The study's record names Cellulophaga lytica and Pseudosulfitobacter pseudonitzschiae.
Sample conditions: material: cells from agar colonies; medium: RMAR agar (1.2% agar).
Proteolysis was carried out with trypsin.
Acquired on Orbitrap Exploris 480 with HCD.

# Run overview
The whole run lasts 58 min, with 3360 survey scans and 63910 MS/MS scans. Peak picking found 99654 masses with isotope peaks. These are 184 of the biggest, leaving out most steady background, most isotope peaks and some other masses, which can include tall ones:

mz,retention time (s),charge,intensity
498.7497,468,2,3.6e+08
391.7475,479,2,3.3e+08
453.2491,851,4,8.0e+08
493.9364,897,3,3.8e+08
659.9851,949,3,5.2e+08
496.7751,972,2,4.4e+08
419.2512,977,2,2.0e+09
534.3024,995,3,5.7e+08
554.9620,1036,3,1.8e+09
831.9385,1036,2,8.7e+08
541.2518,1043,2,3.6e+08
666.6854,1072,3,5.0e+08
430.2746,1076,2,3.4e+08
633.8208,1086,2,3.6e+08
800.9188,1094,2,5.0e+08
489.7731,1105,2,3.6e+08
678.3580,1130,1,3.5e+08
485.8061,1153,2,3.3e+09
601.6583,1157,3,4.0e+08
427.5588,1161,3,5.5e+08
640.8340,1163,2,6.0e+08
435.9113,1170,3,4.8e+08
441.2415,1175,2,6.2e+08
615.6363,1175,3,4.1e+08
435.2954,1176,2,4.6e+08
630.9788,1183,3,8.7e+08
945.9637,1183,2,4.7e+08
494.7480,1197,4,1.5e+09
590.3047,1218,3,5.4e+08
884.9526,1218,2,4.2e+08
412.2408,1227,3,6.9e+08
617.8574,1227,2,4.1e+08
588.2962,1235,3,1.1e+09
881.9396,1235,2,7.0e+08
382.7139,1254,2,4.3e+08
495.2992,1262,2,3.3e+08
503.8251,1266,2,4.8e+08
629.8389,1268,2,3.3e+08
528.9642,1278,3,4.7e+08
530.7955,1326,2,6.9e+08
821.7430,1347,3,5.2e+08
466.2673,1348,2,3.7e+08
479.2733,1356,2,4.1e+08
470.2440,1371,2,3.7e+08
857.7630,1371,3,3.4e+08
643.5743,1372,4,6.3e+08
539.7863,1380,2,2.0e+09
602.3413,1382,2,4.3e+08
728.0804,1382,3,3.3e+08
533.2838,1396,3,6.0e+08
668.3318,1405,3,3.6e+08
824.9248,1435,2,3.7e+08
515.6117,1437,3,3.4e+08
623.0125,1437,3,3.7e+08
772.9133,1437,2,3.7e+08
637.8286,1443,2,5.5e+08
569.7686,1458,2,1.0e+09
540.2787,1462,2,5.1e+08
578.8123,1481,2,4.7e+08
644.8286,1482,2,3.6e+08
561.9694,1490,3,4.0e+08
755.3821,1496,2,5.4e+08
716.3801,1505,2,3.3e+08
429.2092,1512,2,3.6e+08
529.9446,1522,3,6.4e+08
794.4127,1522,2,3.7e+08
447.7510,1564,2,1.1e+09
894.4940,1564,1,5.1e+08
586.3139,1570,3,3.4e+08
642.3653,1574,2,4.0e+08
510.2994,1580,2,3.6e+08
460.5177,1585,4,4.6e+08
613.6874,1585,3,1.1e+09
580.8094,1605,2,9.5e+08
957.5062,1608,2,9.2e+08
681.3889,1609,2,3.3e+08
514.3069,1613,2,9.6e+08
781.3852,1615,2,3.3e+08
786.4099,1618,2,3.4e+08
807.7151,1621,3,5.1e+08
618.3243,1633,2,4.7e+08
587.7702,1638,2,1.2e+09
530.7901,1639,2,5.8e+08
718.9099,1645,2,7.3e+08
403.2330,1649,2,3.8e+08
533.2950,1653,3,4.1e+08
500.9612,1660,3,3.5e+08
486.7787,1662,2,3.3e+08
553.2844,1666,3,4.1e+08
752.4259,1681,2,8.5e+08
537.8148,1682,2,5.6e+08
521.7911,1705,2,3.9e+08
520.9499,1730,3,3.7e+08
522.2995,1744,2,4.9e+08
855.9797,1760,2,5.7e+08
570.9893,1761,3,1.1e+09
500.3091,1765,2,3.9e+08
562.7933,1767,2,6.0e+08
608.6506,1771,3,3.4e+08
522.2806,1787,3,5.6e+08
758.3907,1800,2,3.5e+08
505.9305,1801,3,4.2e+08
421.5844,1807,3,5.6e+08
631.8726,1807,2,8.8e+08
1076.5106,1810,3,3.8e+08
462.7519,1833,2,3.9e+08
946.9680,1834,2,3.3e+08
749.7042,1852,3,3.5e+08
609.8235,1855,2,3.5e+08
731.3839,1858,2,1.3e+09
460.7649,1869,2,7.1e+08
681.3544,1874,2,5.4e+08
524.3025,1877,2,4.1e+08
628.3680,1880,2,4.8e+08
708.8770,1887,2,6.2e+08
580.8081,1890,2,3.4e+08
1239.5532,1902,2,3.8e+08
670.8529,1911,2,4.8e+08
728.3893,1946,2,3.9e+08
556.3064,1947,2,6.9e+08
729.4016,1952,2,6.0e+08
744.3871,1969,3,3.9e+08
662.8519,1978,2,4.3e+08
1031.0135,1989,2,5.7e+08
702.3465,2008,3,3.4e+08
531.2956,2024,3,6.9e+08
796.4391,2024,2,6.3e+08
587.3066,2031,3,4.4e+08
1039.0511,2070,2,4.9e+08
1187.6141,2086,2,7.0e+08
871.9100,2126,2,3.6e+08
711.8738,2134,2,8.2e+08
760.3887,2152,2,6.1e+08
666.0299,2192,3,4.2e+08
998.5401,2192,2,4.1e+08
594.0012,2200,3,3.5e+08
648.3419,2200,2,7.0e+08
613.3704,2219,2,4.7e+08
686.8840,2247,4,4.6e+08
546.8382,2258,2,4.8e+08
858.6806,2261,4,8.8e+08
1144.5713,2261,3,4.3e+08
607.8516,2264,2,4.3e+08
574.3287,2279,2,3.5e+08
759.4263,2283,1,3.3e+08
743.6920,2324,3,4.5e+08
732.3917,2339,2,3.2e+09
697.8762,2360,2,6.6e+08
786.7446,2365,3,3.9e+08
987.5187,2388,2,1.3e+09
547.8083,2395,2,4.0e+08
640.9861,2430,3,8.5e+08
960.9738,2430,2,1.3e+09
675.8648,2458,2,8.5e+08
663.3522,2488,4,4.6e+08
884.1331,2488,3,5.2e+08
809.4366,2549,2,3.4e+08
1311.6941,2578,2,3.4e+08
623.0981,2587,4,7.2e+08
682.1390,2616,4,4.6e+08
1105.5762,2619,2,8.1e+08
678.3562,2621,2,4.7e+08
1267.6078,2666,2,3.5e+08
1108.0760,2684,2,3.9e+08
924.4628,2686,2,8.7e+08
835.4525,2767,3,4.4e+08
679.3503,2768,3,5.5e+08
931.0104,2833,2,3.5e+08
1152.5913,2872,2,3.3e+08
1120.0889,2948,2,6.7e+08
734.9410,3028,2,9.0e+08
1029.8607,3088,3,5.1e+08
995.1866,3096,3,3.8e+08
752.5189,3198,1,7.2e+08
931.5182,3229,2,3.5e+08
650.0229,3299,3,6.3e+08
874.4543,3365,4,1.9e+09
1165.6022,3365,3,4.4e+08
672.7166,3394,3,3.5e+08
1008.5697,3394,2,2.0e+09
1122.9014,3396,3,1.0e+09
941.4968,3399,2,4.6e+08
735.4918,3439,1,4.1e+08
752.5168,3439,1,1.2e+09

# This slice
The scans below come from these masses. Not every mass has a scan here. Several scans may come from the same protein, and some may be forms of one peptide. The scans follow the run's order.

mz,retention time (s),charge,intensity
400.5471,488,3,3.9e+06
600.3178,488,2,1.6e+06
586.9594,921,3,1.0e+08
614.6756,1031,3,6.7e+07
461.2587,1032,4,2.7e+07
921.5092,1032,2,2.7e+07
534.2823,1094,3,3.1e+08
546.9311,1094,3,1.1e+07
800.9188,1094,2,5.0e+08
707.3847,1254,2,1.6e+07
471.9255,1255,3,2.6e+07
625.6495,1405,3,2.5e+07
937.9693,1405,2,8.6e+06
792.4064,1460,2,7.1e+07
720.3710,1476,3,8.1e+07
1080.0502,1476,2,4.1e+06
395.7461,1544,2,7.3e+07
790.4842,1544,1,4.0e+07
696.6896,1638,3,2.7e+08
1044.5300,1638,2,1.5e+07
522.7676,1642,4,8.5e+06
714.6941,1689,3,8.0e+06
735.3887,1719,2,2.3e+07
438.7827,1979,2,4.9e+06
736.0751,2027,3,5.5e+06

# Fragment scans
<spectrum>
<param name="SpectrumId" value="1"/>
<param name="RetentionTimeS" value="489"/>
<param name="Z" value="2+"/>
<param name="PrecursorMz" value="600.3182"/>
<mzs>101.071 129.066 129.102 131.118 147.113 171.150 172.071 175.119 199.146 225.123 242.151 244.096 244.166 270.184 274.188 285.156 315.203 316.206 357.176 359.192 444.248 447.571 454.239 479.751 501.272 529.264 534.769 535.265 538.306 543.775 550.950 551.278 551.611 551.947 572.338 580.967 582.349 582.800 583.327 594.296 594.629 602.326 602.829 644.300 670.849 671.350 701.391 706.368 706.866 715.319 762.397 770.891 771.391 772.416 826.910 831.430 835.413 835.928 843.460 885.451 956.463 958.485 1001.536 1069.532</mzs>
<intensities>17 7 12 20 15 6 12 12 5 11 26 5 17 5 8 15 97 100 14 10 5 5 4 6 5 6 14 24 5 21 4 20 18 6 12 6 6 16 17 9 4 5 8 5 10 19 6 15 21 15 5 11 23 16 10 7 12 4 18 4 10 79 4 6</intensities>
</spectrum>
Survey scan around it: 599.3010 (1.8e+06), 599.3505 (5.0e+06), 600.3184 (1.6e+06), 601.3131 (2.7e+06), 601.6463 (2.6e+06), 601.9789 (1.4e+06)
Candidate: LQDAAEKEAPK
Reliability: very strong
Protein: MotA/TolQ/ExbB proton channel (Celly_1826, F0RC15)
Fragment matches:
  147.11 y1
  244.17 y2
  315.20 y3
  444.25 y4
  572.34 y5
  701.39 y6
  772.42 y7
  843.46 y8
  958.49 y9
  479.75 y9^2+
  543.78 y10^2+
  242.15 b2
  357.18 b3
  956.46 b9
  129.10 y1-18
  1069.53 y10-17
  534.77 y10-18^2+
  535.27 y10-17^2+
  225.12 b2-17
  244.10 internal-QD
  101.07 immonium Q

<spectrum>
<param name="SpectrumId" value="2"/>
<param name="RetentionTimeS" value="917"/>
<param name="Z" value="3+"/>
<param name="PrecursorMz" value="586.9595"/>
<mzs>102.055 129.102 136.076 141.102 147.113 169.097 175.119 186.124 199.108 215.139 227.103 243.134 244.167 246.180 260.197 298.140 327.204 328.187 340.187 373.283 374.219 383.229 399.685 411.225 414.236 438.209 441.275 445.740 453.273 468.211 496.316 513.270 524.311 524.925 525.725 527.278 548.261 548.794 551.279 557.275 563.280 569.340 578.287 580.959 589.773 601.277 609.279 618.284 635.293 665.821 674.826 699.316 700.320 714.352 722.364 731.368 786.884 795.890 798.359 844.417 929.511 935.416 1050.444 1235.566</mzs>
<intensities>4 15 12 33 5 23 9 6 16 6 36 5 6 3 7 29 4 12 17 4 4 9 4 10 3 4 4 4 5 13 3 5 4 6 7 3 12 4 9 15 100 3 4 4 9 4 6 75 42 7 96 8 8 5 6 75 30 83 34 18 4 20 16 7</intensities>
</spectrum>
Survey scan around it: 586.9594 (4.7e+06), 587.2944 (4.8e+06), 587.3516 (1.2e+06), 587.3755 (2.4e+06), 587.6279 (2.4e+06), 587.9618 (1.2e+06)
Candidate: unassigned

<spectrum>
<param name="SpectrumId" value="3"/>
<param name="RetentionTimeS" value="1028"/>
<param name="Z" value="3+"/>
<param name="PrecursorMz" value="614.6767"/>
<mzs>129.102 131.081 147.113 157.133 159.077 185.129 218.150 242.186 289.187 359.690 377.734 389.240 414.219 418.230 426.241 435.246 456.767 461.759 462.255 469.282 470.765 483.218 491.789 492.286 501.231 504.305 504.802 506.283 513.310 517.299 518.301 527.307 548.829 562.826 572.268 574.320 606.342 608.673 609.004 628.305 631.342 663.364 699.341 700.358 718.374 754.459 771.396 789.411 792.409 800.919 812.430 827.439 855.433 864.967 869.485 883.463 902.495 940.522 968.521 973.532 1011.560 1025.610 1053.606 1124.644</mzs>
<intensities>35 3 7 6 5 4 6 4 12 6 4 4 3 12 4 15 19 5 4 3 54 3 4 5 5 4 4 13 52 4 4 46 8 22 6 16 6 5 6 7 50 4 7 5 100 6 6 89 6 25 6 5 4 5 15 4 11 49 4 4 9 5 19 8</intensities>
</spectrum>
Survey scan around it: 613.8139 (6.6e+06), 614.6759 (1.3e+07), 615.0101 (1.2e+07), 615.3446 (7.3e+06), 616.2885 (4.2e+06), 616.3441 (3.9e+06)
Candidate: LKQRVEDALASGGVEAAK
Reliability: very strong
Protein: MotA/TolQ/ExbB proton channel (Celly_1826, F0RC15)
Fragment matches:
  147.11 y1
  218.15 y2
  289.19 y3
  418.23 y4
  517.30 y5
  574.32 y6
  631.34 y7
  718.37 y8
  359.69 y8^2+
  789.41 y9
  902.50 y10
  973.53 y11
  800.92 y16^2+
  864.97 y17^2+
  242.19 b2
  754.46 b6
  377.73 b6^2+
  869.49 b7
  435.25 b7^2+
  940.52 b8
  470.77 b8^2+
  1053.61 b9
  527.31 b9^2+
  1124.64 b10
  562.83 b10^2+
  606.34 b11^2+
  663.36 b13^2+
  129.10 y1-18
  700.36 y8-18
  771.40 y9-18
  792.41 y16-17^2+
  426.24 b7-18^2+
  461.76 b8-18^2+
  462.26 b8-17^2+
  518.30 b9-18^2+
  1025.61 a9
  608.67 precursor-18^3+
  609.00 precursor-17^3+
  131.08 internal-AS-28
  157.13 internal-AL-28
  159.08 internal-AS
  185.13 internal-AL

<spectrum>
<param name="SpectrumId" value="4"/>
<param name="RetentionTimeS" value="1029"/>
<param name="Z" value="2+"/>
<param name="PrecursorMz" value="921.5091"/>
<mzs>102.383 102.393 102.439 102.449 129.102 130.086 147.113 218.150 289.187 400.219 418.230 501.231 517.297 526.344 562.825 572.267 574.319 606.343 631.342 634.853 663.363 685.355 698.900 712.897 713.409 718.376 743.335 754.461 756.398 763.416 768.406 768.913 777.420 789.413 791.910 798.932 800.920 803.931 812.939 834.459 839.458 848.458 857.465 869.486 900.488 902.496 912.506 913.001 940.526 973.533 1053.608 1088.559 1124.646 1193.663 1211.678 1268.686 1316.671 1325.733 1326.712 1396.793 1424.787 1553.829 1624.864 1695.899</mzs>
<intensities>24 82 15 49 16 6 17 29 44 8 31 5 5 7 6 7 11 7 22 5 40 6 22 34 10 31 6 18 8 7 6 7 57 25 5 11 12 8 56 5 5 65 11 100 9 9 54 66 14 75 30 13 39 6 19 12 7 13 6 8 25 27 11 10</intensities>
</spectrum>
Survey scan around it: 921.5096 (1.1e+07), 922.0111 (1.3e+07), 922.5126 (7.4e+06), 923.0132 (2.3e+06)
The same neutral mass as scan 3, in a different charge state and at about the same time. Recurring here: that scan's y5, y6, y7, y8, y9, y10, y11 and y16^2+.
Candidate: LKQRVEDALASGGVEAAK
Reliability: very strong
Protein: MotA/TolQ/ExbB proton channel (Celly_1826, F0RC15)
Fragment matches:
  147.11 y1
  218.15 y2
  289.19 y3
  418.23 y4
  517.30 y5
  574.32 y6
  631.34 y7
  718.38 y8
  789.41 y9
  902.50 y10
  973.53 y11
  1088.56 y12
  1316.67 y14
  800.92 y16^2+
  526.34 b4
  754.46 b6
  869.49 b7
  940.53 b8
  1053.61 b9
  1124.65 b10
  562.83 b10^2+
  1211.68 b11
  606.34 b11^2+
  1268.69 b12
  634.85 b12^2+
  1325.73 b13
  663.36 b13^2+
  1424.79 b14
  712.90 b14^2+
  1553.83 b15
  777.42 b15^2+
  1624.86 b16
  812.94 b16^2+
  1695.90 b17
  848.46 b17^2+
  129.10 y1-18
  130.09 y1-17
  400.22 y4-18
  791.91 y16-18^2+
  1193.66 b11-18
  768.41 b15-18^2+
  768.91 b15-17^2+
  803.93 b16-18^2+
  839.46 b17-18^2+
  1396.79 a14
  912.51 precursor-18^2+
  913.00 precursor-17^2+

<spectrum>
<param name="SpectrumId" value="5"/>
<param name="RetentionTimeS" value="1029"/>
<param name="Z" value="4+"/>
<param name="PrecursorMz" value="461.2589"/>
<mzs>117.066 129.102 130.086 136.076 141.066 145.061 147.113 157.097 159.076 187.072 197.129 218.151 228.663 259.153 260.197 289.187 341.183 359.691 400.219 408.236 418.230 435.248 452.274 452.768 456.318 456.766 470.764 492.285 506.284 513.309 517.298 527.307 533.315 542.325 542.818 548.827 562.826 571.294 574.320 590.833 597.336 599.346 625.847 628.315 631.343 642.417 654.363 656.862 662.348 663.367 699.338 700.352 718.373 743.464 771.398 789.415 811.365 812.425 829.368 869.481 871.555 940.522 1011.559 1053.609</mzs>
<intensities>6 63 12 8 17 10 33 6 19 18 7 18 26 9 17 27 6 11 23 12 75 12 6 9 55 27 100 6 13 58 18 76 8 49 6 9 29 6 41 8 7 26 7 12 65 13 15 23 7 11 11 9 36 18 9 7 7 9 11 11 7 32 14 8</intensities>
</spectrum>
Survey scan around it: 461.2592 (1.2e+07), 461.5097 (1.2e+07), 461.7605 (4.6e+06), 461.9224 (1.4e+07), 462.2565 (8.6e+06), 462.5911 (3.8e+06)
The same neutral mass as scan 3, in a different charge state and at about the same time. The peaks in common include scan 3's y3, y4, y5, y6, y7, y8, y8^2+ and y9.
Candidate: LKQRVEDALASGGVEAAK
Reliability: very strong
Protein: MotA/TolQ/ExbB proton channel (Celly_1826, F0RC15)
Fragment matches:
  147.11 y1
  218.15 y2
  289.19 y3
  418.23 y4
  517.30 y5
  259.15 y5^2+
  574.32 y6
  631.34 y7
  718.37 y8
  359.69 y8^2+
  789.42 y9
  869.48 b7
  435.25 b7^2+
  940.52 b8
  470.76 b8^2+
  1053.61 b9
  527.31 b9^2+
  562.83 b10^2+
  663.37 b13^2+
  129.10 y1-18
  130.09 y1-17
  400.22 y4-18
  771.40 y9-18
  597.34 b11-18^2+
  625.85 b12-18^2+
  654.36 b13-18^2+
  117.07 internal-SG-28
  141.07 internal-AS-18
  145.06 internal-SG
  157.10 internal-GV
  159.08 internal-AS
Further peaks fit a co-eluting peptide: ADNPDKTSVPVLK (3+, m/z 461.92): b2 187.07, y2 260.20, y4 456.32, y6 642.42, y7 743.46, b8 829.37

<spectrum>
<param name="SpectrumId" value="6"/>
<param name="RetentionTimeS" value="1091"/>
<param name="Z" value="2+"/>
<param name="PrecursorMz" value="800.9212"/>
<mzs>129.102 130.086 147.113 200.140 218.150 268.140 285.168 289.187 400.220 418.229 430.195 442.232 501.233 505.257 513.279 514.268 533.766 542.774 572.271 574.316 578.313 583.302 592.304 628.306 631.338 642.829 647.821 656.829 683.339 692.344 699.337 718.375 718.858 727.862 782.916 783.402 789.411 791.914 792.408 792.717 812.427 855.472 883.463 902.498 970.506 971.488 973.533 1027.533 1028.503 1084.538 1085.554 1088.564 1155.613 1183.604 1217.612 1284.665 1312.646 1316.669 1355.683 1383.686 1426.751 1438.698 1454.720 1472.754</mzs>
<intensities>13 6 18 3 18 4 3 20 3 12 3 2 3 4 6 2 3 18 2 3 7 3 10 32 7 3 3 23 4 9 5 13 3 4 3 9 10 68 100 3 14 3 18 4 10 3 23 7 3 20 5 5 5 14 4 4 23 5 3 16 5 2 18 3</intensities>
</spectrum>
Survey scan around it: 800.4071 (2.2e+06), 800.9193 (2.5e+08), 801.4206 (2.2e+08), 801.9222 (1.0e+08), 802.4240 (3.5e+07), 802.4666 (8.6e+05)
Against scan 4, the neutral mass is about 241.18 Da lighter. The peaks in common include that scan's y6, y7, y8, y9, y10, y11, y12 and y14. Shifted by that mass: scan 4's b4 to 285.17 (b2 here), b6 to 513.28 (b4 here), b7 to 628.31 (b5 here), b8 to 699.34 (b6 here), b9 to 812.43 (b7 here).
Candidate: QRVEDALASGGVEAAK
Reliability: very strong
Protein: MotA/TolQ/ExbB proton channel (Celly_1826, F0RC15)
Fragment matches:
  147.11 y1
  218.15 y2
  289.19 y3
  418.23 y4
  574.32 y6
  631.34 y7
  718.38 y8
  789.41 y9
  902.50 y10
  973.53 y11
  1088.56 y12
  1217.61 y13
  1316.67 y14
  1472.75 y15
  285.17 b2
  513.28 b4
  628.31 b5
  699.34 b6
  812.43 b7
  883.46 b8
  442.23 b8^2+
  970.51 b9
  514.27 b10^2+
  1084.54 b11
  542.77 b11^2+
  1183.60 b12
  592.30 b12^2+
  1312.65 b13
  656.83 b13^2+
  1383.69 b14
  692.34 b14^2+
  1454.72 b15
  727.86 b15^2+
  129.10 y1-18
  130.09 y1-17
  200.14 y2-18
  400.22 y4-18
  268.14 b2-17
  505.26 b10-18^2+
  533.77 b11-18^2+
  583.30 b12-18^2+
  647.82 b13-18^2+
  683.34 b14-18^2+
  718.86 b15-18^2+
  855.47 a8
  1155.61 a12
  1355.68 a14
  791.91 precursor-18^2+
  792.41 precursor-17^2+

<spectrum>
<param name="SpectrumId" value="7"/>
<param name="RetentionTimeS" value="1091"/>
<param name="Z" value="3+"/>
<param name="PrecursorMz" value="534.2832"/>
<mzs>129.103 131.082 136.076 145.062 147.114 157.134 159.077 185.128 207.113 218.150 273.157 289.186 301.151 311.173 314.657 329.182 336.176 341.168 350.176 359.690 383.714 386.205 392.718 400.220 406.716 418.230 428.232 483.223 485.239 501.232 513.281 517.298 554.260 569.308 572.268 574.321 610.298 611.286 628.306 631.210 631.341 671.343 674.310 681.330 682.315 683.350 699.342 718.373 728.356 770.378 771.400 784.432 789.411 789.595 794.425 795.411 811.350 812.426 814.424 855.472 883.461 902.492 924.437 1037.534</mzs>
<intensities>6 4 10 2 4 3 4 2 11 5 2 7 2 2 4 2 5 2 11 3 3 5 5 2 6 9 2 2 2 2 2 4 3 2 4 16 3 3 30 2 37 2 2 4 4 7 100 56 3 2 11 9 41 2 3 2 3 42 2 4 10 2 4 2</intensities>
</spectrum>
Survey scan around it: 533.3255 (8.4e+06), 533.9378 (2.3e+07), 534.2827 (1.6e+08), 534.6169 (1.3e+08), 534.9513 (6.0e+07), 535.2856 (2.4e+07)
The same neutral mass as scan 6, in a different charge state and at about the same time. Recurring here: that scan's y2, y3, y4, y6, y7, y8, y9 and y10.
Candidate: QRVEDALASGGVEAAK
Reliability: very strong
Protein: MotA/TolQ/ExbB proton channel (Celly_1826, F0RC15)
Fragment matches:
  147.11 y1
  218.15 y2
  289.19 y3
  418.23 y4
  517.30 y5
  574.32 y6
  631.34 y7
  718.37 y8
  359.69 y8^2+
  789.41 y9
  902.49 y10
  513.28 b4
  628.31 b5
  314.66 b5^2+
  699.34 b6
  350.18 b6^2+
  812.43 b7
  406.72 b7^2+
  883.46 b8
  129.10 y1-18
  400.22 y4-18
  771.40 y9-18
  386.21 y9-18^2+
  610.30 b5-18
  681.33 b6-18
  682.32 b6-17
  341.17 b6-18^2+
  671.34 a6
  784.43 a7
  855.47 a8
  131.08 internal-AS-28
  145.06 internal-SG
  157.13 internal-AL-28
  159.08 internal-AS
  185.13 internal-AL
  301.15 internal-SGGV
  329.18 internal-LASG

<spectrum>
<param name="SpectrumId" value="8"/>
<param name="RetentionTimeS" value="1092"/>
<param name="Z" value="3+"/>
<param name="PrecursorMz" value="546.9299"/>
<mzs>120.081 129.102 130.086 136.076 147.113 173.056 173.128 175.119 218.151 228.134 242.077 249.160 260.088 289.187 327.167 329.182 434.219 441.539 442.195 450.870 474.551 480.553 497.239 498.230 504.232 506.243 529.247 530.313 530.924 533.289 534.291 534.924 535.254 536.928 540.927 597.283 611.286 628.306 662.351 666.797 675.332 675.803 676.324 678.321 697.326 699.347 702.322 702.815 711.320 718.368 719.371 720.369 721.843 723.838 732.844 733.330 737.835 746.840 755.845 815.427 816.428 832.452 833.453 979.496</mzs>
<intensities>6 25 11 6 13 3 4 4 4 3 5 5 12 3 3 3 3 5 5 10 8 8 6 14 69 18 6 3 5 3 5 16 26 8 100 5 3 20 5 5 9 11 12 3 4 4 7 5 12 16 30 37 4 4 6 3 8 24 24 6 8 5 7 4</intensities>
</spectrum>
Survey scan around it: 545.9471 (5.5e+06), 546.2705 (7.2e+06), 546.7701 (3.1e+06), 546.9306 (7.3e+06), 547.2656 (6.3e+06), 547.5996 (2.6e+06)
Candidate: QRVEDALASGGVEAAK plus a calcium ion in place of two protons (+37.947 Da), site not determined
Reliability: very weak
Protein: MotA/TolQ/ExbB proton channel (Celly_1826, F0RC15), if the peptide is right
Fragment matches:
  147.11 y1
  218.15 y2
  289.19 y3
  506.24 y11^2+
  628.31 b5
  699.35 b6
  675.80 b13^2+
  711.32 b14^2+
  746.84 b15^2+
  129.10 y1-18
  130.09 y1-17
  497.24 y11-18^2+
  611.29 b5-17
  666.80 b13-18^2+
  702.32 b14-18^2+
  702.82 b14-17^2+
  737.84 b15-18^2+
  540.93 precursor-18^3+
  329.18 internal-LASG

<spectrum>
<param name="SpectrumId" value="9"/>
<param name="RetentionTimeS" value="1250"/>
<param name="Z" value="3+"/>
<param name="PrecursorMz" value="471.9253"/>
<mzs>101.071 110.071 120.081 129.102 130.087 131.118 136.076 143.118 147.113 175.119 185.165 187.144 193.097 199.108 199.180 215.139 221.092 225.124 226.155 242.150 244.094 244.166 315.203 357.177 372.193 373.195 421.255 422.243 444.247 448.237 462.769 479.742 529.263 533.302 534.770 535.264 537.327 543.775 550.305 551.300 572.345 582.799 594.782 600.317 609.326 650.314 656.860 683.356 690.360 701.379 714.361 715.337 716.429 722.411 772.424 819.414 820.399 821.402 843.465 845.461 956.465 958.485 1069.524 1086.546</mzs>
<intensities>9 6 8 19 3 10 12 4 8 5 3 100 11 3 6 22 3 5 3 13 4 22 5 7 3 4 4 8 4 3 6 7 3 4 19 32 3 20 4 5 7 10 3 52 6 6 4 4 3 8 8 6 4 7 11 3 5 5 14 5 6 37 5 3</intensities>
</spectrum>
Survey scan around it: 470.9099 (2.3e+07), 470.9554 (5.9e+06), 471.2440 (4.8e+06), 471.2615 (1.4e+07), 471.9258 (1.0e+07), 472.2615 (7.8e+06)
Compared with scan 1, this peptide measures about 214.13 Da heavier. Recurring here: that scan's y4, y5, y6, y7, y8, y9, y9^2+ and y10^2+.
Candidate: TLLQDAAEKEAPK
Reliability: very strong
Protein: MotA/TolQ/ExbB proton channel (Celly_1826, F0RC15)
Fragment matches:
  147.11 y1
  244.17 y2
  315.20 y3
  444.25 y4
  572.35 y5
  701.38 y6
  772.42 y7
  843.47 y8
  958.49 y9
  479.74 y9^2+
  1086.55 y10
  543.78 y10^2+
  600.32 y11^2+
  656.86 y12^2+
  215.14 b2
  129.10 y1-18
  130.09 y1-17
  226.16 y2-18
  1069.52 y10-17
  534.77 y10-18^2+
  535.26 y10-17^2+
  187.14 a2
  242.15 internal-LQ
  244.09 internal-QD
  357.18 internal-LQD
  101.07 immonium Q

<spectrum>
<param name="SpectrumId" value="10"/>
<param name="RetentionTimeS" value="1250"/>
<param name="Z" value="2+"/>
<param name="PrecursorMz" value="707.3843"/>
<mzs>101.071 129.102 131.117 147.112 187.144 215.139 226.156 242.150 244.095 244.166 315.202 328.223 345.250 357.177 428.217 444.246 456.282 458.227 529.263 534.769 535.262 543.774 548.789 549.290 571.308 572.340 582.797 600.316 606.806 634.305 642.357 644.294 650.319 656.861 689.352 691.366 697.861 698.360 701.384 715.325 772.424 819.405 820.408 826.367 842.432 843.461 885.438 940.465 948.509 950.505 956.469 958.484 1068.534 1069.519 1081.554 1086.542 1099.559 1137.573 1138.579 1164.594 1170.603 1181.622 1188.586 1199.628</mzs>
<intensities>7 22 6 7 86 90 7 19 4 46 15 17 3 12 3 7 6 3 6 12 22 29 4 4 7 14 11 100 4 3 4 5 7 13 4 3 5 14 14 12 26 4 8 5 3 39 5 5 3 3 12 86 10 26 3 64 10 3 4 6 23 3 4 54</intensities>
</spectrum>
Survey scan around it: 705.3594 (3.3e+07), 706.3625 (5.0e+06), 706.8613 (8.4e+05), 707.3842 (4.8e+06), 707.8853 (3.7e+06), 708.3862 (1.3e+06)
Same neutral mass as scan 9, at another charge and at about the same time. Recurring here: that scan's y6, y7, y8, y9, y10, y10^2+, y11^2+ and y12^2+.
Candidate: TLLQDAAEKEAPK
Reliability: very strong
Protein: MotA/TolQ/ExbB proton channel (Celly_1826, F0RC15)
Fragment matches:
  147.11 y1
  244.17 y2
  315.20 y3
  444.25 y4
  572.34 y5
  701.38 y6
  772.42 y7
  843.46 y8
  958.48 y9
  1086.54 y10
  543.77 y10^2+
  1199.63 y11
  600.32 y11^2+
  656.86 y12^2+
  215.14 b2
  328.22 b3
  456.28 b4
  571.31 b5
  842.43 b8
  1099.56 b10
  1170.60 b11
  129.10 y1-18
  226.16 y2-18
  940.47 y9-18
  1068.53 y10-18
  1069.52 y10-17
  534.77 y10-18^2+
  535.26 y10-17^2+
  1181.62 y11-18
  1081.55 b10-18
  187.14 a2
  242.15 internal-LQ
  244.10 internal-QD
  357.18 internal-LQD
  428.22 internal-LQDA
  458.23 internal-AEKE
  101.07 immonium Q

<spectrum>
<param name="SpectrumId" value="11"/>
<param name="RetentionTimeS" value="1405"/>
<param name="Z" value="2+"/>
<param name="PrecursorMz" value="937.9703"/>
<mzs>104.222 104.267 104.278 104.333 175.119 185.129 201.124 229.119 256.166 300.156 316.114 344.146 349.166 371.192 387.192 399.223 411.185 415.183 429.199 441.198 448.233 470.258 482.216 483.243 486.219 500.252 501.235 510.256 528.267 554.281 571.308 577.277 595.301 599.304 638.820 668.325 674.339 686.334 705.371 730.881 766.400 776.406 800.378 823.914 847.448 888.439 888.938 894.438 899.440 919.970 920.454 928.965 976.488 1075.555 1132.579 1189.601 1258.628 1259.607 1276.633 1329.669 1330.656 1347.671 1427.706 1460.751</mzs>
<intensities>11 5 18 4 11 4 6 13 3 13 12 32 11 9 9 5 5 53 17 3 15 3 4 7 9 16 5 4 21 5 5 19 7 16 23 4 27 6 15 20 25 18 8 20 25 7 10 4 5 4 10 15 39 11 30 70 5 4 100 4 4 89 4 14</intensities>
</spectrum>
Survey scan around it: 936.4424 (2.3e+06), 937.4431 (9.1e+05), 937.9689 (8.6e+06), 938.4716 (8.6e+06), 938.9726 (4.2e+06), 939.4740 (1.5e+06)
Candidate: VEDALASGGVEAAKEVC[+71.0371]R
Reliability: strong
Protein: MotA/TolQ/ExbB proton channel (Celly_1826, F0RC15)
Fragment matches:
  175.12 y1
  349.17 y2
  448.23 y3
  577.28 y4
  705.37 y5
  776.41 y6
  847.45 y7
  976.49 y8
  1075.56 y9
  1132.58 y10
  1189.60 y11
  595.30 y11^2+
  1276.63 y12
  638.82 y12^2+
  1347.67 y13
  674.34 y13^2+
  1460.75 y14
  730.88 y14^2+
  766.40 y15^2+
  823.91 y16^2+
  888.44 y17^2+
  229.12 b2
  344.15 b3
  415.18 b4
  528.27 b5
  599.30 b6
  686.33 b7
  800.38 b9
  899.44 b10
  1427.71 b15
  1258.63 y12-18
  1259.61 y12-17
  1329.67 y13-18
  1330.66 y13-17
  510.26 b5-18
  668.33 b7-18
  201.12 a2
  571.31 a6
  928.97 precursor-18^2+
  185.13 internal-AL
  256.17 internal-ALA
  300.16 internal-DAL
  316.11 internal-EDA
  371.19 internal-DALA
  429.20 internal-EDAL
  888.94 y17^2+ 13C

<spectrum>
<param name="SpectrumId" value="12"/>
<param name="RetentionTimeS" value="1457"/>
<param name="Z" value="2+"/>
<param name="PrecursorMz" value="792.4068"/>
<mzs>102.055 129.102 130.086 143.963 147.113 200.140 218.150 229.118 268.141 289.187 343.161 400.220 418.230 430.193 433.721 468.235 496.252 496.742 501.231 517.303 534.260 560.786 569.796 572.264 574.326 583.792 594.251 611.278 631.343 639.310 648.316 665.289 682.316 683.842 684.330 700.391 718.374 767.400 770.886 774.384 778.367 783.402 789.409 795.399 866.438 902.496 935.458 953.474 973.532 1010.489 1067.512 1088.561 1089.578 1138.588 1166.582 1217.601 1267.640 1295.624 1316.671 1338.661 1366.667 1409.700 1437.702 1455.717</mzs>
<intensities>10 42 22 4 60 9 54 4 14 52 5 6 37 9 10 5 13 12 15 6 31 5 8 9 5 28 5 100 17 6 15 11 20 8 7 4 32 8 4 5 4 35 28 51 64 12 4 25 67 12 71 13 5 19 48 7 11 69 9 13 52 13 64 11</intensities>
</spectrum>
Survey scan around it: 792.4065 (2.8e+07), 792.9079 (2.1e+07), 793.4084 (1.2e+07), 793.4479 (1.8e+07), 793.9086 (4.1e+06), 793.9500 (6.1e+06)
Against scan 7, this peptide measures about 17.03 Da lighter. Shared peaks include scan 7's y3, y4, y5, y6, y7, y8, y9 and y10. Shifted by that mass: scan 7's b4 to 496.25, b5 to 611.28, b6 to 682.32, b7 to 795.40, b8 to 866.44.
Candidate: (pyro)-QRVEDALASGGVEAAK
Reliability: very strong
Protein: MotA/TolQ/ExbB proton channel (Celly_1826, F0RC15)
Fragment matches:
  147.11 y1
  218.15 y2
  289.19 y3
  418.23 y4
  517.30 y5
  574.33 y6
  631.34 y7
  718.37 y8
  789.41 y9
  902.50 y10
  973.53 y11
  1088.56 y12
  1217.60 y13
  1316.67 y14
  268.14 b2
  496.25 b4
  611.28 b5
  682.32 b6
  795.40 b7
  866.44 b8
  433.72 b8^2+
  953.47 b9
  1010.49 b10
  1067.51 b11
  534.26 b11^2+
  1166.58 b12
  583.79 b12^2+
  1295.62 b13
  648.32 b13^2+
  1366.67 b14
  1437.70 b15
  129.10 y1-18
  130.09 y1-17
  200.14 y2-18
  400.22 y4-18
  594.25 b5-17
  665.29 b6-17
  778.37 b7-17
  935.46 b9-18
  468.24 b9-18^2+
  496.74 b10-18^2+
  639.31 b13-18^2+
  767.40 a7
  1138.59 a12
  1338.66 a14
  1409.70 a15
  783.40 precursor-18^2+
  229.12 internal-VE
  343.16 internal-GGVE
  102.06 immonium E

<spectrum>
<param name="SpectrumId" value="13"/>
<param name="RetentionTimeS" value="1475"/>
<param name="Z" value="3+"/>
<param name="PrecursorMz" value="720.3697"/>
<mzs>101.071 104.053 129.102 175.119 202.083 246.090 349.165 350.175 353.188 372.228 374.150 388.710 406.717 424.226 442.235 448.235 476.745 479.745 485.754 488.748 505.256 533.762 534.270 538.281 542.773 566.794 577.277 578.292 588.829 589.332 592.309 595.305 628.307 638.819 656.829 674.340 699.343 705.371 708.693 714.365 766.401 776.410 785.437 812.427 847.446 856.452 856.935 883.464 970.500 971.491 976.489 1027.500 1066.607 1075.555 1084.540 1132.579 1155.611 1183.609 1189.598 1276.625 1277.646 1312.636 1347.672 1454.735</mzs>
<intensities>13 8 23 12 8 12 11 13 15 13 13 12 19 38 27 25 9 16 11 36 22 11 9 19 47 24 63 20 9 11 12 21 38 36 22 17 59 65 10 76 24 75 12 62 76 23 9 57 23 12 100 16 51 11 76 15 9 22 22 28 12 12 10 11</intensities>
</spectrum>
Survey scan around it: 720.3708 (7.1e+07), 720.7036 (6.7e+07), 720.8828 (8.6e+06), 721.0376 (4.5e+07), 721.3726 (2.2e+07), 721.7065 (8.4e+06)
Relative to scan 11, the neutral mass is about 284.16 Da heavier. Shared peaks include that scan's y10, y11, y11^2+, y12, y12^2+, y13, y13^2+ and y15^2+. Shifted by that mass: scan 11's b3 to 628.31 (b5 here), b4 to 699.34 (b6 here), b5 to 812.43 (b7 here), b6 to 883.46 (b8 here), b7 to 970.50 (b9 here).
Candidate: QRVEDALASGGVEAAKEVC[+71.0371]R
Reliability: strong
Protein: MotA/TolQ/ExbB proton channel (Celly_1826, F0RC15)
Fragment matches:
  175.12 y1
  349.17 y2
  448.24 y3
  577.28 y4
  705.37 y5
  353.19 y5^2+
  776.41 y6
  388.71 y6^2+
  847.45 y7
  424.23 y7^2+
  976.49 y8
  488.75 y8^2+
  1075.56 y9
  538.28 y9^2+
  1132.58 y10
  566.79 y10^2+
  1189.60 y11
  595.31 y11^2+
  1276.63 y12
  638.82 y12^2+
  1347.67 y13
  674.34 y13^2+
  766.40 y15^2+
  628.31 b5
  699.34 b6
  350.18 b6^2+
  812.43 b7
  406.72 b7^2+
  883.46 b8
  442.24 b8^2+
  970.50 b9
  485.75 b9^2+
  1084.54 b11
  542.77 b11^2+
  1183.61 b12
  592.31 b12^2+
  656.83 b13^2+
  1454.74 b15
  479.75 y8-18^2+
  476.75 b9-18^2+
  505.26 b10-18^2+
  533.76 b11-18^2+
  101.07 a1
  1155.61 a12
  714.37 precursor-18^3+
  202.08 internal-SGG

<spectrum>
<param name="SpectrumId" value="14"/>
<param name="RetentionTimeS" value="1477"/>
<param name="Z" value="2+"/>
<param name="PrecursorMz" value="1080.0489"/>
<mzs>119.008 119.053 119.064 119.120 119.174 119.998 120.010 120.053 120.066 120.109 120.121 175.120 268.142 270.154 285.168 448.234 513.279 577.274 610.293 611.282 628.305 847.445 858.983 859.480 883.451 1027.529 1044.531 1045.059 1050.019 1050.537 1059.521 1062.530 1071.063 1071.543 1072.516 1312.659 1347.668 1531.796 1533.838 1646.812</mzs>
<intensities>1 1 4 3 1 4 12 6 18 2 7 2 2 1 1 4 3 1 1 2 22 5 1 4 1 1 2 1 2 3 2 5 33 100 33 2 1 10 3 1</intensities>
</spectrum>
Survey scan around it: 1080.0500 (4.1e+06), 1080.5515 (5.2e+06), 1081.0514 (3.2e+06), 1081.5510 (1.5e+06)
The same neutral mass as scan 13, at another charge and at about the same time. The peaks in common include scan 13's b5, b8, y1, y3, y4, y7 and y13.
Candidate: QRVEDALASGGVEAAKEVC[+71.0371]R
Reliability: strong
Protein: MotA/TolQ/ExbB proton channel (Celly_1826, F0RC15)
Fragment matches:
  175.12 y1
  448.23 y3
  577.27 y4
  847.45 y7
  1347.67 y13
  1531.80 y15
  1646.81 y16
  285.17 b2
  513.28 b4
  628.31 b5
  883.45 b8
  1027.53 b10
  1312.66 b13
  268.14 b2-17
  610.29 b5-18
  611.28 b5-17
  1071.06 precursor-18^2+
  1071.54 precursor-17^2+

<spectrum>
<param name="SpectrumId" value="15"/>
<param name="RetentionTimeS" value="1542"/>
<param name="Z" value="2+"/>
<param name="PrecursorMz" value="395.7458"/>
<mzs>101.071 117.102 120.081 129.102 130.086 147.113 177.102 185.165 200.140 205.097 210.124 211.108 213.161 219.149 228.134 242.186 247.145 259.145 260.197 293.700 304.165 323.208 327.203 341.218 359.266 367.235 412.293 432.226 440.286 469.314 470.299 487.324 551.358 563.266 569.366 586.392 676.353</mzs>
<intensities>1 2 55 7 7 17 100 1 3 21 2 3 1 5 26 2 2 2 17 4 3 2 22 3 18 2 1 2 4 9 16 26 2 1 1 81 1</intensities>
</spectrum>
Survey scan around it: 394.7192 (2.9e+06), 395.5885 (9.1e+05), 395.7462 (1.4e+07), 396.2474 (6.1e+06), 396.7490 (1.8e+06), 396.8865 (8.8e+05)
Candidate: GFVQVLK
Reliability: very strong
Protein: MotA/TolQ/ExbB proton channel (Celly_1826, F0RC15)
Fragment matches:
  147.11 y1
  260.20 y2
  359.27 y3
  487.32 y4
  586.39 y5
  293.70 y5^2+
  367.24 y6^2+
  205.10 b2
  304.17 b3
  432.23 b4
  129.10 y1-18
  130.09 y1-17
  242.19 y2-18
  469.31 y4-18
  470.30 y4-17
  569.37 y5-17
  177.10 a2
  185.17 internal-VL-28
  200.14 internal-VQ-28
  213.16 internal-VL
  219.15 internal-FV-28
  228.13 internal-VQ
  247.15 internal-FV
  327.20 internal-VQV
  341.22 internal-QVL
  440.29 internal-VQVL
  101.07 immonium Q
  120.08 immonium F

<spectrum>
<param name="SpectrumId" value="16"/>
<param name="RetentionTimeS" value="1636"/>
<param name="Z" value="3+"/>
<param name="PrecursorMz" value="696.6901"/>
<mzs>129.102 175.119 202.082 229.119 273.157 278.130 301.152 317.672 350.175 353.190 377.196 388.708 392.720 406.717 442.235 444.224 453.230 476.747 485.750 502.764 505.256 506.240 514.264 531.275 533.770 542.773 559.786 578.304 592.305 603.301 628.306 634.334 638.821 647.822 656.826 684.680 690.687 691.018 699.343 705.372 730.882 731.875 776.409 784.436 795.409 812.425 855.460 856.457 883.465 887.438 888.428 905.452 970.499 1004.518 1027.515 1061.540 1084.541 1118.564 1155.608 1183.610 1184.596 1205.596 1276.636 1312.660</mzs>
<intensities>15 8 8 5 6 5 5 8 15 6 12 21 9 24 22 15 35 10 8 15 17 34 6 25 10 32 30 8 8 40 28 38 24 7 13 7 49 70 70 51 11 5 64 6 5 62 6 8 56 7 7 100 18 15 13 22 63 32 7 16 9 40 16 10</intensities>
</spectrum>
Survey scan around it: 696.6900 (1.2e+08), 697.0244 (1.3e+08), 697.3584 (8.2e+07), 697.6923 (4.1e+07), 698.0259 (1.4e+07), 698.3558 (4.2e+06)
Relative to scan 14, this peptide measures about 71.03 Da lighter. Shared peaks include that scan's b5, b8, b10, b13 and y1. Shifted by that mass: scan 14's y3 to 377.20, y4 to 506.24, y7 to 776.41, y13 to 1276.64.
Candidate: QRVEDALASGGVEAAKEVCR
Reliability: strong
Protein: MotA/TolQ/ExbB proton channel (Celly_1826, F0RC15)
Fragment matches:
  175.12 y1
  278.13 y2
  377.20 y3
  506.24 y4
  634.33 y5
  317.67 y5^2+
  705.37 y6
  353.19 y6^2+
  776.41 y7
  388.71 y7^2+
  905.45 y8
  453.23 y8^2+
  1004.52 y9
  502.76 y9^2+
  1061.54 y10
  531.28 y10^2+
  1118.56 y11
  559.79 y11^2+
  1205.60 y12
  603.30 y12^2+
  1276.64 y13
  638.82 y13^2+
  730.88 y15^2+
  628.31 b5
  699.34 b6
  350.18 b6^2+
  812.43 b7
  406.72 b7^2+
  883.47 b8
  442.24 b8^2+
  970.50 b9
  485.75 b9^2+
  1027.52 b10
  514.26 b10^2+
  1084.54 b11
  542.77 b11^2+
  1183.61 b12
  592.31 b12^2+
  1312.66 b13
  656.83 b13^2+
  887.44 y8-18
  888.43 y8-17
  444.22 y8-18^2+
  476.75 b9-18^2+
  505.26 b10-18^2+
  533.77 b11-18^2+
  647.82 b13-18^2+
  784.44 a7
  1155.61 a12
  690.69 precursor-18^3+
  691.02 precursor-17^3+
  202.08 internal-SGG
  229.12 internal-VE
  301.15 internal-SGGV

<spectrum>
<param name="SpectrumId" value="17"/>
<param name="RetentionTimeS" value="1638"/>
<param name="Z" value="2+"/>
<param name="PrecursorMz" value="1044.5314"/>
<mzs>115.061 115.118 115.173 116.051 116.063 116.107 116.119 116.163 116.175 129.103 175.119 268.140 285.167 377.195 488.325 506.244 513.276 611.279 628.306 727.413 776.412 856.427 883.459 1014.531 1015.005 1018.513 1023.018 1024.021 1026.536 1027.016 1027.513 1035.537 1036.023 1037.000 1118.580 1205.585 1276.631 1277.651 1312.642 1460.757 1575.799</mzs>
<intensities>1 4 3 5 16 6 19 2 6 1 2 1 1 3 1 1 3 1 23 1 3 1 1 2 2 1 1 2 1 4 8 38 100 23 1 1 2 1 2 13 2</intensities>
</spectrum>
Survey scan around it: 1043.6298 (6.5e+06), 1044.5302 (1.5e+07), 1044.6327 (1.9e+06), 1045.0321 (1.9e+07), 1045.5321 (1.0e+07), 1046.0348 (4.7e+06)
Same neutral mass as scan 16, at another charge and at about the same time. The peaks in common include that scan's b13, y1, y3, y4, y7, y11, y12 and y13.
Candidate: QRVEDALASGGVEAAKEVCR
Reliability: strong
Protein: MotA/TolQ/ExbB proton channel (Celly_1826, F0RC15)
Fragment matches:
  175.12 y1
  377.20 y3
  506.24 y4
  776.41 y7
  1118.58 y11
  1205.59 y12
  1276.63 y13
  1460.76 y15
  1575.80 y16
  285.17 b2
  513.28 b4
  628.31 b5
  883.46 b8
  1027.51 b10
  1312.64 b13
  856.43 b17^2+
  268.14 b2-17
  611.28 b5-17
  1035.54 precursor-18^2+
  1036.02 precursor-17^2+

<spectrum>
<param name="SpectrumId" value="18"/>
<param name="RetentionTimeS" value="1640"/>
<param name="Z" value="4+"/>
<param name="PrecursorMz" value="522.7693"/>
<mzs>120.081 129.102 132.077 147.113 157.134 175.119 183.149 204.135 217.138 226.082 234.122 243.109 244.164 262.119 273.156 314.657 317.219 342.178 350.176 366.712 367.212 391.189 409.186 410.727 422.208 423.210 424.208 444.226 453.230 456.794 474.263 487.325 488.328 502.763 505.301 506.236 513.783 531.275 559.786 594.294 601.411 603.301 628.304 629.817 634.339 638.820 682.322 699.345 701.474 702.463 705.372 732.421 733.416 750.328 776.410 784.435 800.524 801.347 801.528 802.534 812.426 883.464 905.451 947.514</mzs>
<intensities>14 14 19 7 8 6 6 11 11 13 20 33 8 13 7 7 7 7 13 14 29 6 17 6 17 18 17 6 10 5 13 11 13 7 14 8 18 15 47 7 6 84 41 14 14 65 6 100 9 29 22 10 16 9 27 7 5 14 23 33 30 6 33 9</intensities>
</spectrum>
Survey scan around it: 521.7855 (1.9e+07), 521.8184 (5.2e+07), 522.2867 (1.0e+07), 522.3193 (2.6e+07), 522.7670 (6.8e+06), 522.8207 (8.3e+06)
The same neutral mass as scan 17, at another charge and at about the same time. Recurring here: scan 17's b5, b8, y1, y4 and y7.
Candidate: QRVEDALASGGVEAAKEVCR
Reliability: strong
Protein: MotA/TolQ/ExbB proton channel (Celly_1826, F0RC15)
Fragment matches:
  175.12 y1
  506.24 y4
  634.34 y5
  705.37 y6
  776.41 y7
  905.45 y8
  453.23 y8^2+
  502.76 y9^2+
  531.28 y10^2+
  559.79 y11^2+
  603.30 y12^2+
  638.82 y13^2+
  628.30 b5
  314.66 b5^2+
  699.35 b6
  350.18 b6^2+
  812.43 b7
  883.46 b8
  444.23 y8-18^2+
  594.29 y12-18^2+
  629.82 y13-18^2+
  367.21 b3-17
  682.32 b6-17
  784.44 a7

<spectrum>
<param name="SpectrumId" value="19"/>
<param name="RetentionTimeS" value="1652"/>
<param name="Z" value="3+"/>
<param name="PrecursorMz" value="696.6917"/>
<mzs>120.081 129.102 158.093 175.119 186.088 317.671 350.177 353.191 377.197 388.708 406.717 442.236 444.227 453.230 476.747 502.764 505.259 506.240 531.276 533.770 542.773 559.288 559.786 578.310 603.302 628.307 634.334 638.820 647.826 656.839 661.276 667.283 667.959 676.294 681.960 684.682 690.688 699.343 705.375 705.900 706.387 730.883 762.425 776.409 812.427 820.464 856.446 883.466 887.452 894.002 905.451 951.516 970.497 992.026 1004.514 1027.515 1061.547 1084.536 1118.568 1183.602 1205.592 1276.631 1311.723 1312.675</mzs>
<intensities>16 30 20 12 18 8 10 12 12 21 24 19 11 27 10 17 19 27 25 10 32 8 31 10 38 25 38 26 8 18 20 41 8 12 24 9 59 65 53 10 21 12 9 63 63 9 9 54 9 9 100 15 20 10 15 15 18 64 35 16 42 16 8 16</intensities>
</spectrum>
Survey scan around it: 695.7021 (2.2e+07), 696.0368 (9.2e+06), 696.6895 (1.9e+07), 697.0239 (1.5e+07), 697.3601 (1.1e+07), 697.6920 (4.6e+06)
Same precursor as scan 16 and at about the same time. The peaks in common include that scan's y10^2+, y11, y11^2+, y12, y12^2+, y13, y13^2+ and y15^2+.
Candidate: QRVEDALASGGVEAAKEVCR
Reliability: strong
Protein: MotA/TolQ/ExbB proton channel (Celly_1826, F0RC15)
Fragment matches:
  175.12 y1
  377.20 y3
  506.24 y4
  634.33 y5
  317.67 y5^2+
  705.38 y6
  353.19 y6^2+
  776.41 y7
  388.71 y7^2+
  905.45 y8
  453.23 y8^2+
  1004.51 y9
  502.76 y9^2+
  1061.55 y10
  531.28 y10^2+
  1118.57 y11
  559.79 y11^2+
  1205.59 y12
  603.30 y12^2+
  1276.63 y13
  638.82 y13^2+
  730.88 y15^2+
  628.31 b5
  699.34 b6
  350.18 b6^2+
  812.43 b7
  406.72 b7^2+
  883.47 b8
  442.24 b8^2+
  970.50 b9
  1027.52 b10
  1084.54 b11
  542.77 b11^2+
  1183.60 b12
  158.09 y1-17
  444.23 y8-18^2+
  476.75 b9-18^2+
  505.26 b10-18^2+
  533.77 b11-18^2+
  647.83 b13-18^2+
  690.69 precursor-18^3+

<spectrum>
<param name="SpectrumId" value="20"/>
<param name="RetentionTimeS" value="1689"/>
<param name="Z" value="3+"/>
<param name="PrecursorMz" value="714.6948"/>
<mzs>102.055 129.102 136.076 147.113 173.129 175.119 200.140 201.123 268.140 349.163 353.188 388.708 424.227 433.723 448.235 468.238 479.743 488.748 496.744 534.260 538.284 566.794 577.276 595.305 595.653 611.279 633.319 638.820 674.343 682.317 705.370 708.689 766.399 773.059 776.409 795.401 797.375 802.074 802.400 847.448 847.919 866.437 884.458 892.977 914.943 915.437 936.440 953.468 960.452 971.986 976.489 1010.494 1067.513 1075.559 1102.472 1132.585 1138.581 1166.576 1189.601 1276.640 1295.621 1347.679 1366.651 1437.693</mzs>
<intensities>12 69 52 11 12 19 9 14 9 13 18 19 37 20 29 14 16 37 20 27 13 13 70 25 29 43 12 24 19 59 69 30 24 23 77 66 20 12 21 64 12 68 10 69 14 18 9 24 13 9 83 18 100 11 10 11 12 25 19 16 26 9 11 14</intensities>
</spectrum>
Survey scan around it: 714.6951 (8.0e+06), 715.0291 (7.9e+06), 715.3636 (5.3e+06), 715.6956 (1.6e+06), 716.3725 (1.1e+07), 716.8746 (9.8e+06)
Relative to scan 14, this peptide measures about 17.02 Da lighter. The peaks in common include that scan's y1, y3, y4, y7 and y13. Moved by the same mass: scan 14's b2 to 268.14, b5 to 611.28, b8 to 866.44, b10 to 1010.49, b13 to 1295.62.
Candidate: [-17.0265]-QRVEDALASGGVEAAKEVC[+71.0371]R
Reliability: strong
Protein: MotA/TolQ/ExbB proton channel (Celly_1826, F0RC15)
Fragment matches:
  175.12 y1
  349.16 y2
  448.24 y3
  577.28 y4
  705.37 y5
  353.19 y5^2+
  776.41 y6
  388.71 y6^2+
  847.45 y7
  424.23 y7^2+
  976.49 y8
  488.75 y8^2+
  1075.56 y9
  538.28 y9^2+
  1132.59 y10
  566.79 y10^2+
  1189.60 y11
  595.31 y11^2+
  1276.64 y12
  638.82 y12^2+
  1347.68 y13
  674.34 y13^2+
  766.40 y15^2+
  268.14 b2
  611.28 b5
  682.32 b6
  795.40 b7
  866.44 b8
  433.72 b8^2+
  953.47 b9
  1010.49 b10
  1067.51 b11
  534.26 b11^2+
  1166.58 b12
  1295.62 b13
  1366.65 b14
  1437.69 b15
  847.92 b17^2+
  479.74 y8-18^2+
  936.44 b9-17
  468.24 b9-18^2+
  496.74 b10-18^2+
  1138.58 a12
  708.69 precursor-18^3+
  200.14 internal-AK
  102.06 immonium E

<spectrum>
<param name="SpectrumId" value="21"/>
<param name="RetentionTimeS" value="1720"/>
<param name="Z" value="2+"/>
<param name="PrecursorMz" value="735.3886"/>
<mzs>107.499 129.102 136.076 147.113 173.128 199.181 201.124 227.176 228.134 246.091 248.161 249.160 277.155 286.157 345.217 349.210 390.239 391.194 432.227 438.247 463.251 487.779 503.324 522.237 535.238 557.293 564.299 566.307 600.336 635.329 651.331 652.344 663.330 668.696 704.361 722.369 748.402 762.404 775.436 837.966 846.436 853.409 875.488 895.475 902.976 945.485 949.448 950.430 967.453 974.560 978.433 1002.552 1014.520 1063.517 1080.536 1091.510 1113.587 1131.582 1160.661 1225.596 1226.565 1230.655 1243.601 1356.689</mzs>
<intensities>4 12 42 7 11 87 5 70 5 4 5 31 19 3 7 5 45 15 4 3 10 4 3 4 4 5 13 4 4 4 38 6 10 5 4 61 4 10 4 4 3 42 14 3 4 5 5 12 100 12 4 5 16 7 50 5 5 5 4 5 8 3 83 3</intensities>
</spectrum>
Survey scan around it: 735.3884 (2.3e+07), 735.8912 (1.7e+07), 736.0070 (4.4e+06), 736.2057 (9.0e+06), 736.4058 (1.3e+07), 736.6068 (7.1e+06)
Candidate: IIYLNMASTNTTK
Reliability: very strong
Protein: MotA/TolQ/ExbB proton channel (Celly_1826, F0RC15)
Fragment matches:
  147.11 y1
  248.16 y2
  349.21 y3
  463.25 y4
  564.30 y5
  651.33 y6
  722.37 y7
  853.41 y8
  967.45 y9
  1080.54 y10
  1243.60 y11
  1356.69 y12
  227.18 b2
  390.24 b3
  503.32 b4
  748.40 b6
  129.10 y1-18
  704.36 y7-18
  949.45 y9-18
  950.43 y9-17
  1063.52 y10-17
  1225.60 y11-18
  1226.57 y11-17
  600.34 b5-17
  199.18 a2
  228.13 internal-LN
  246.09 internal-NM
  249.16 internal-IY-28
  277.16 internal-IY
  522.24 internal-YLNM
  136.08 immonium Y

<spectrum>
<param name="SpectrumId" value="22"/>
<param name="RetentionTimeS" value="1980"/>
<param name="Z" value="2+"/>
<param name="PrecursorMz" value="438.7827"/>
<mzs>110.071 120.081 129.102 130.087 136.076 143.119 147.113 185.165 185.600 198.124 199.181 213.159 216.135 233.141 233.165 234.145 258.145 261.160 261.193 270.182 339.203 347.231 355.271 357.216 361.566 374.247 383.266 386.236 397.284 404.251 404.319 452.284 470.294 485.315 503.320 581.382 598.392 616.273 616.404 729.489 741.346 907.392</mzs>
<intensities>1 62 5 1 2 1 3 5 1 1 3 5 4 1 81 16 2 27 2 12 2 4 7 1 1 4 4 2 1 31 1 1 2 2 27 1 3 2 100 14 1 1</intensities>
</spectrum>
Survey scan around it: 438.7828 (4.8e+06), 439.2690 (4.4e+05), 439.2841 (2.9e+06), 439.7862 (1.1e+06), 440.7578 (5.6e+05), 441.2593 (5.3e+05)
Candidate: FILVGLSK
Reliability: very strong
Protein: L-threonine 3-dehydrogenase (Celly_0421, F0RID0)
Fragment matches:
  147.11 y1
  234.15 y2
  347.23 y3
  404.25 y4
  503.32 y5
  616.40 y6
  729.49 y7
  261.16 b2
  374.25 b3
  129.10 y1-18
  130.09 y1-17
  216.14 y2-18
  386.24 y4-18
  598.39 y6-18
  233.17 a2
  185.17 internal-LV-28
  213.16 internal-LV
  258.15 internal-GLS
  270.18 internal-LVG
  357.22 internal-VGLS
  383.27 internal-ILVG
  120.08 immonium F

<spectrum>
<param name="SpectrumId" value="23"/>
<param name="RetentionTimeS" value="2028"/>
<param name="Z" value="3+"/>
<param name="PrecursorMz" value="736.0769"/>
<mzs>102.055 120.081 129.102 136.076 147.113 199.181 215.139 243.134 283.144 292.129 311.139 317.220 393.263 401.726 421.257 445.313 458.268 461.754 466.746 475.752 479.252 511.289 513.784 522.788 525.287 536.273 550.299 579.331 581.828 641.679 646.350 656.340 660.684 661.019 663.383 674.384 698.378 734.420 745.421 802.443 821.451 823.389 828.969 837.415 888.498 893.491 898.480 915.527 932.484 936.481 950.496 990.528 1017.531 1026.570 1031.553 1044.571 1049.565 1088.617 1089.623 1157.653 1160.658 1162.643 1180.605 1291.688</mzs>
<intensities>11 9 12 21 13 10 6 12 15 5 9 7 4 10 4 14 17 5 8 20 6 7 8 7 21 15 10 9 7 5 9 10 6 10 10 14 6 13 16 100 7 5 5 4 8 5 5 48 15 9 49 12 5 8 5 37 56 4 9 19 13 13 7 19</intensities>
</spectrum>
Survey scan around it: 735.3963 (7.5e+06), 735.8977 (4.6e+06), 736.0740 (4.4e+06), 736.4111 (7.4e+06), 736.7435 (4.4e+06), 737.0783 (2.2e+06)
Candidate: ILGHELASEVLEIGANDKGIK
Reliability: very strong
Protein: L-threonine 3-dehydrogenase (Celly_0421, F0RID0)
Fragment matches:
  147.11 y1
  317.22 y3
  445.31 y4
  674.38 y6
  745.42 y7
  802.44 y8
  401.73 y8^2+
  915.53 y9
  458.27 y9^2+
  1044.57 y10
  522.79 y10^2+
  1157.65 y11
  579.33 y11^2+
  828.97 y16^2+
  893.49 y17^2+
  641.68 y18^3+
  990.53 y19^2+
  660.68 y19^3+
  698.38 y20^3+
  421.26 b4
  550.30 b5
  663.38 b6
  734.42 b7
  821.45 b8
  950.50 b9
  475.75 b9^2+
  1049.57 b10
  525.29 b10^2+
  1162.64 b11
  581.83 b11^2+
  1291.69 b12
  646.35 b12^2+
  129.10 y1-18
  513.78 y10-18^2+
  932.48 b9-18
  466.75 b9-18^2+
  1031.55 b10-18
  199.18 a2
  393.26 a4
  215.14 internal-EL-28
  243.13 internal-EL
  102.06 immonium E
  661.02 y19^3+ 13C

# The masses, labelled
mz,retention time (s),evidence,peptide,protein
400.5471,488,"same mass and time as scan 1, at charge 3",LQDAAEKEAPK,MotA/TolQ/ExbB proton channel (F0RC15)
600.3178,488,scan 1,LQDAAEKEAPK,MotA/TolQ/ExbB proton channel (F0RC15)
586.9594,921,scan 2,unknown,-
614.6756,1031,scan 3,LKQRVEDALASGGVEAAK,MotA/TolQ/ExbB proton channel (F0RC15)
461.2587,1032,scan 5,LKQRVEDALASGGVEAAK,MotA/TolQ/ExbB proton channel (F0RC15)
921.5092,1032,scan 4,LKQRVEDALASGGVEAAK,MotA/TolQ/ExbB proton channel (F0RC15)
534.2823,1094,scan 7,QRVEDALASGGVEAAK,MotA/TolQ/ExbB proton channel (F0RC15)
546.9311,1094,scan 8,"QRVEDALASGGVEAAK and a calcium ion in place of two protons (+37.947 Da), position not fixed by the fragments (only a guess)","MotA/TolQ/ExbB proton channel (F0RC15), if the peptide is right"
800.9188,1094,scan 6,QRVEDALASGGVEAAK,MotA/TolQ/ExbB proton channel (F0RC15)
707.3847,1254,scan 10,TLLQDAAEKEAPK,MotA/TolQ/ExbB proton channel (F0RC15)
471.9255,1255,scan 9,TLLQDAAEKEAPK,MotA/TolQ/ExbB proton channel (F0RC15)
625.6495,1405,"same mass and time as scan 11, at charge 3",VEDALASGGVEAAKEVC[+71.0371]R,MotA/TolQ/ExbB proton channel (F0RC15)
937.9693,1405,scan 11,VEDALASGGVEAAKEVC[+71.0371]R,MotA/TolQ/ExbB proton channel (F0RC15)
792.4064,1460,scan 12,(pyro)-QRVEDALASGGVEAAK,MotA/TolQ/ExbB proton channel (F0RC15)
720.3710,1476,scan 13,QRVEDALASGGVEAAKEVC[+71.0371]R,MotA/TolQ/ExbB proton channel (F0RC15)
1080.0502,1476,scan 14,QRVEDALASGGVEAAKEVC[+71.0371]R,MotA/TolQ/ExbB proton channel (F0RC15)
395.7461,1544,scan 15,GFVQVLK,MotA/TolQ/ExbB proton channel (F0RC15)
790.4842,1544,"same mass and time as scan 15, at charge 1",GFVQVLK,MotA/TolQ/ExbB proton channel (F0RC15)
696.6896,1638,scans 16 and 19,QRVEDALASGGVEAAKEVCR,MotA/TolQ/ExbB proton channel (F0RC15)
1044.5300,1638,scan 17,QRVEDALASGGVEAAKEVCR,MotA/TolQ/ExbB proton channel (F0RC15)
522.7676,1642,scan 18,QRVEDALASGGVEAAKEVCR,MotA/TolQ/ExbB proton channel (F0RC15)
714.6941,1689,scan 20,[-17.0265]-QRVEDALASGGVEAAKEVC[+71.0371]R,MotA/TolQ/ExbB proton channel (F0RC15)
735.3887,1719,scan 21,IIYLNMASTNTTK,MotA/TolQ/ExbB proton channel (F0RC15)
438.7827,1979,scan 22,FILVGLSK,L-threonine 3-dehydrogenase (F0RID0)
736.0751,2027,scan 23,ILGHELASEVLEIGANDKGIK,L-threonine 3-dehydrogenase (F0RID0)

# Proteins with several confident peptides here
- Scans 1, 3, 4, 5, 6, 7, 9, 10, 11, 12, 13, 14, 15, 16, 17, 18, 19, 20 and 21: 8 peptides of MotA/TolQ/ExbB proton channel (Celly_1826, F0RC15). These scans cover residues 25-44 and 73-107 of its 245 residues. Scan 8 may belong here too.
- Scans 22 and 23: 2 peptides of L-threonine 3-dehydrogenase (Celly_0421, F0RID0). These scans cover residues 56-76 and 254-261 of its 335 residues.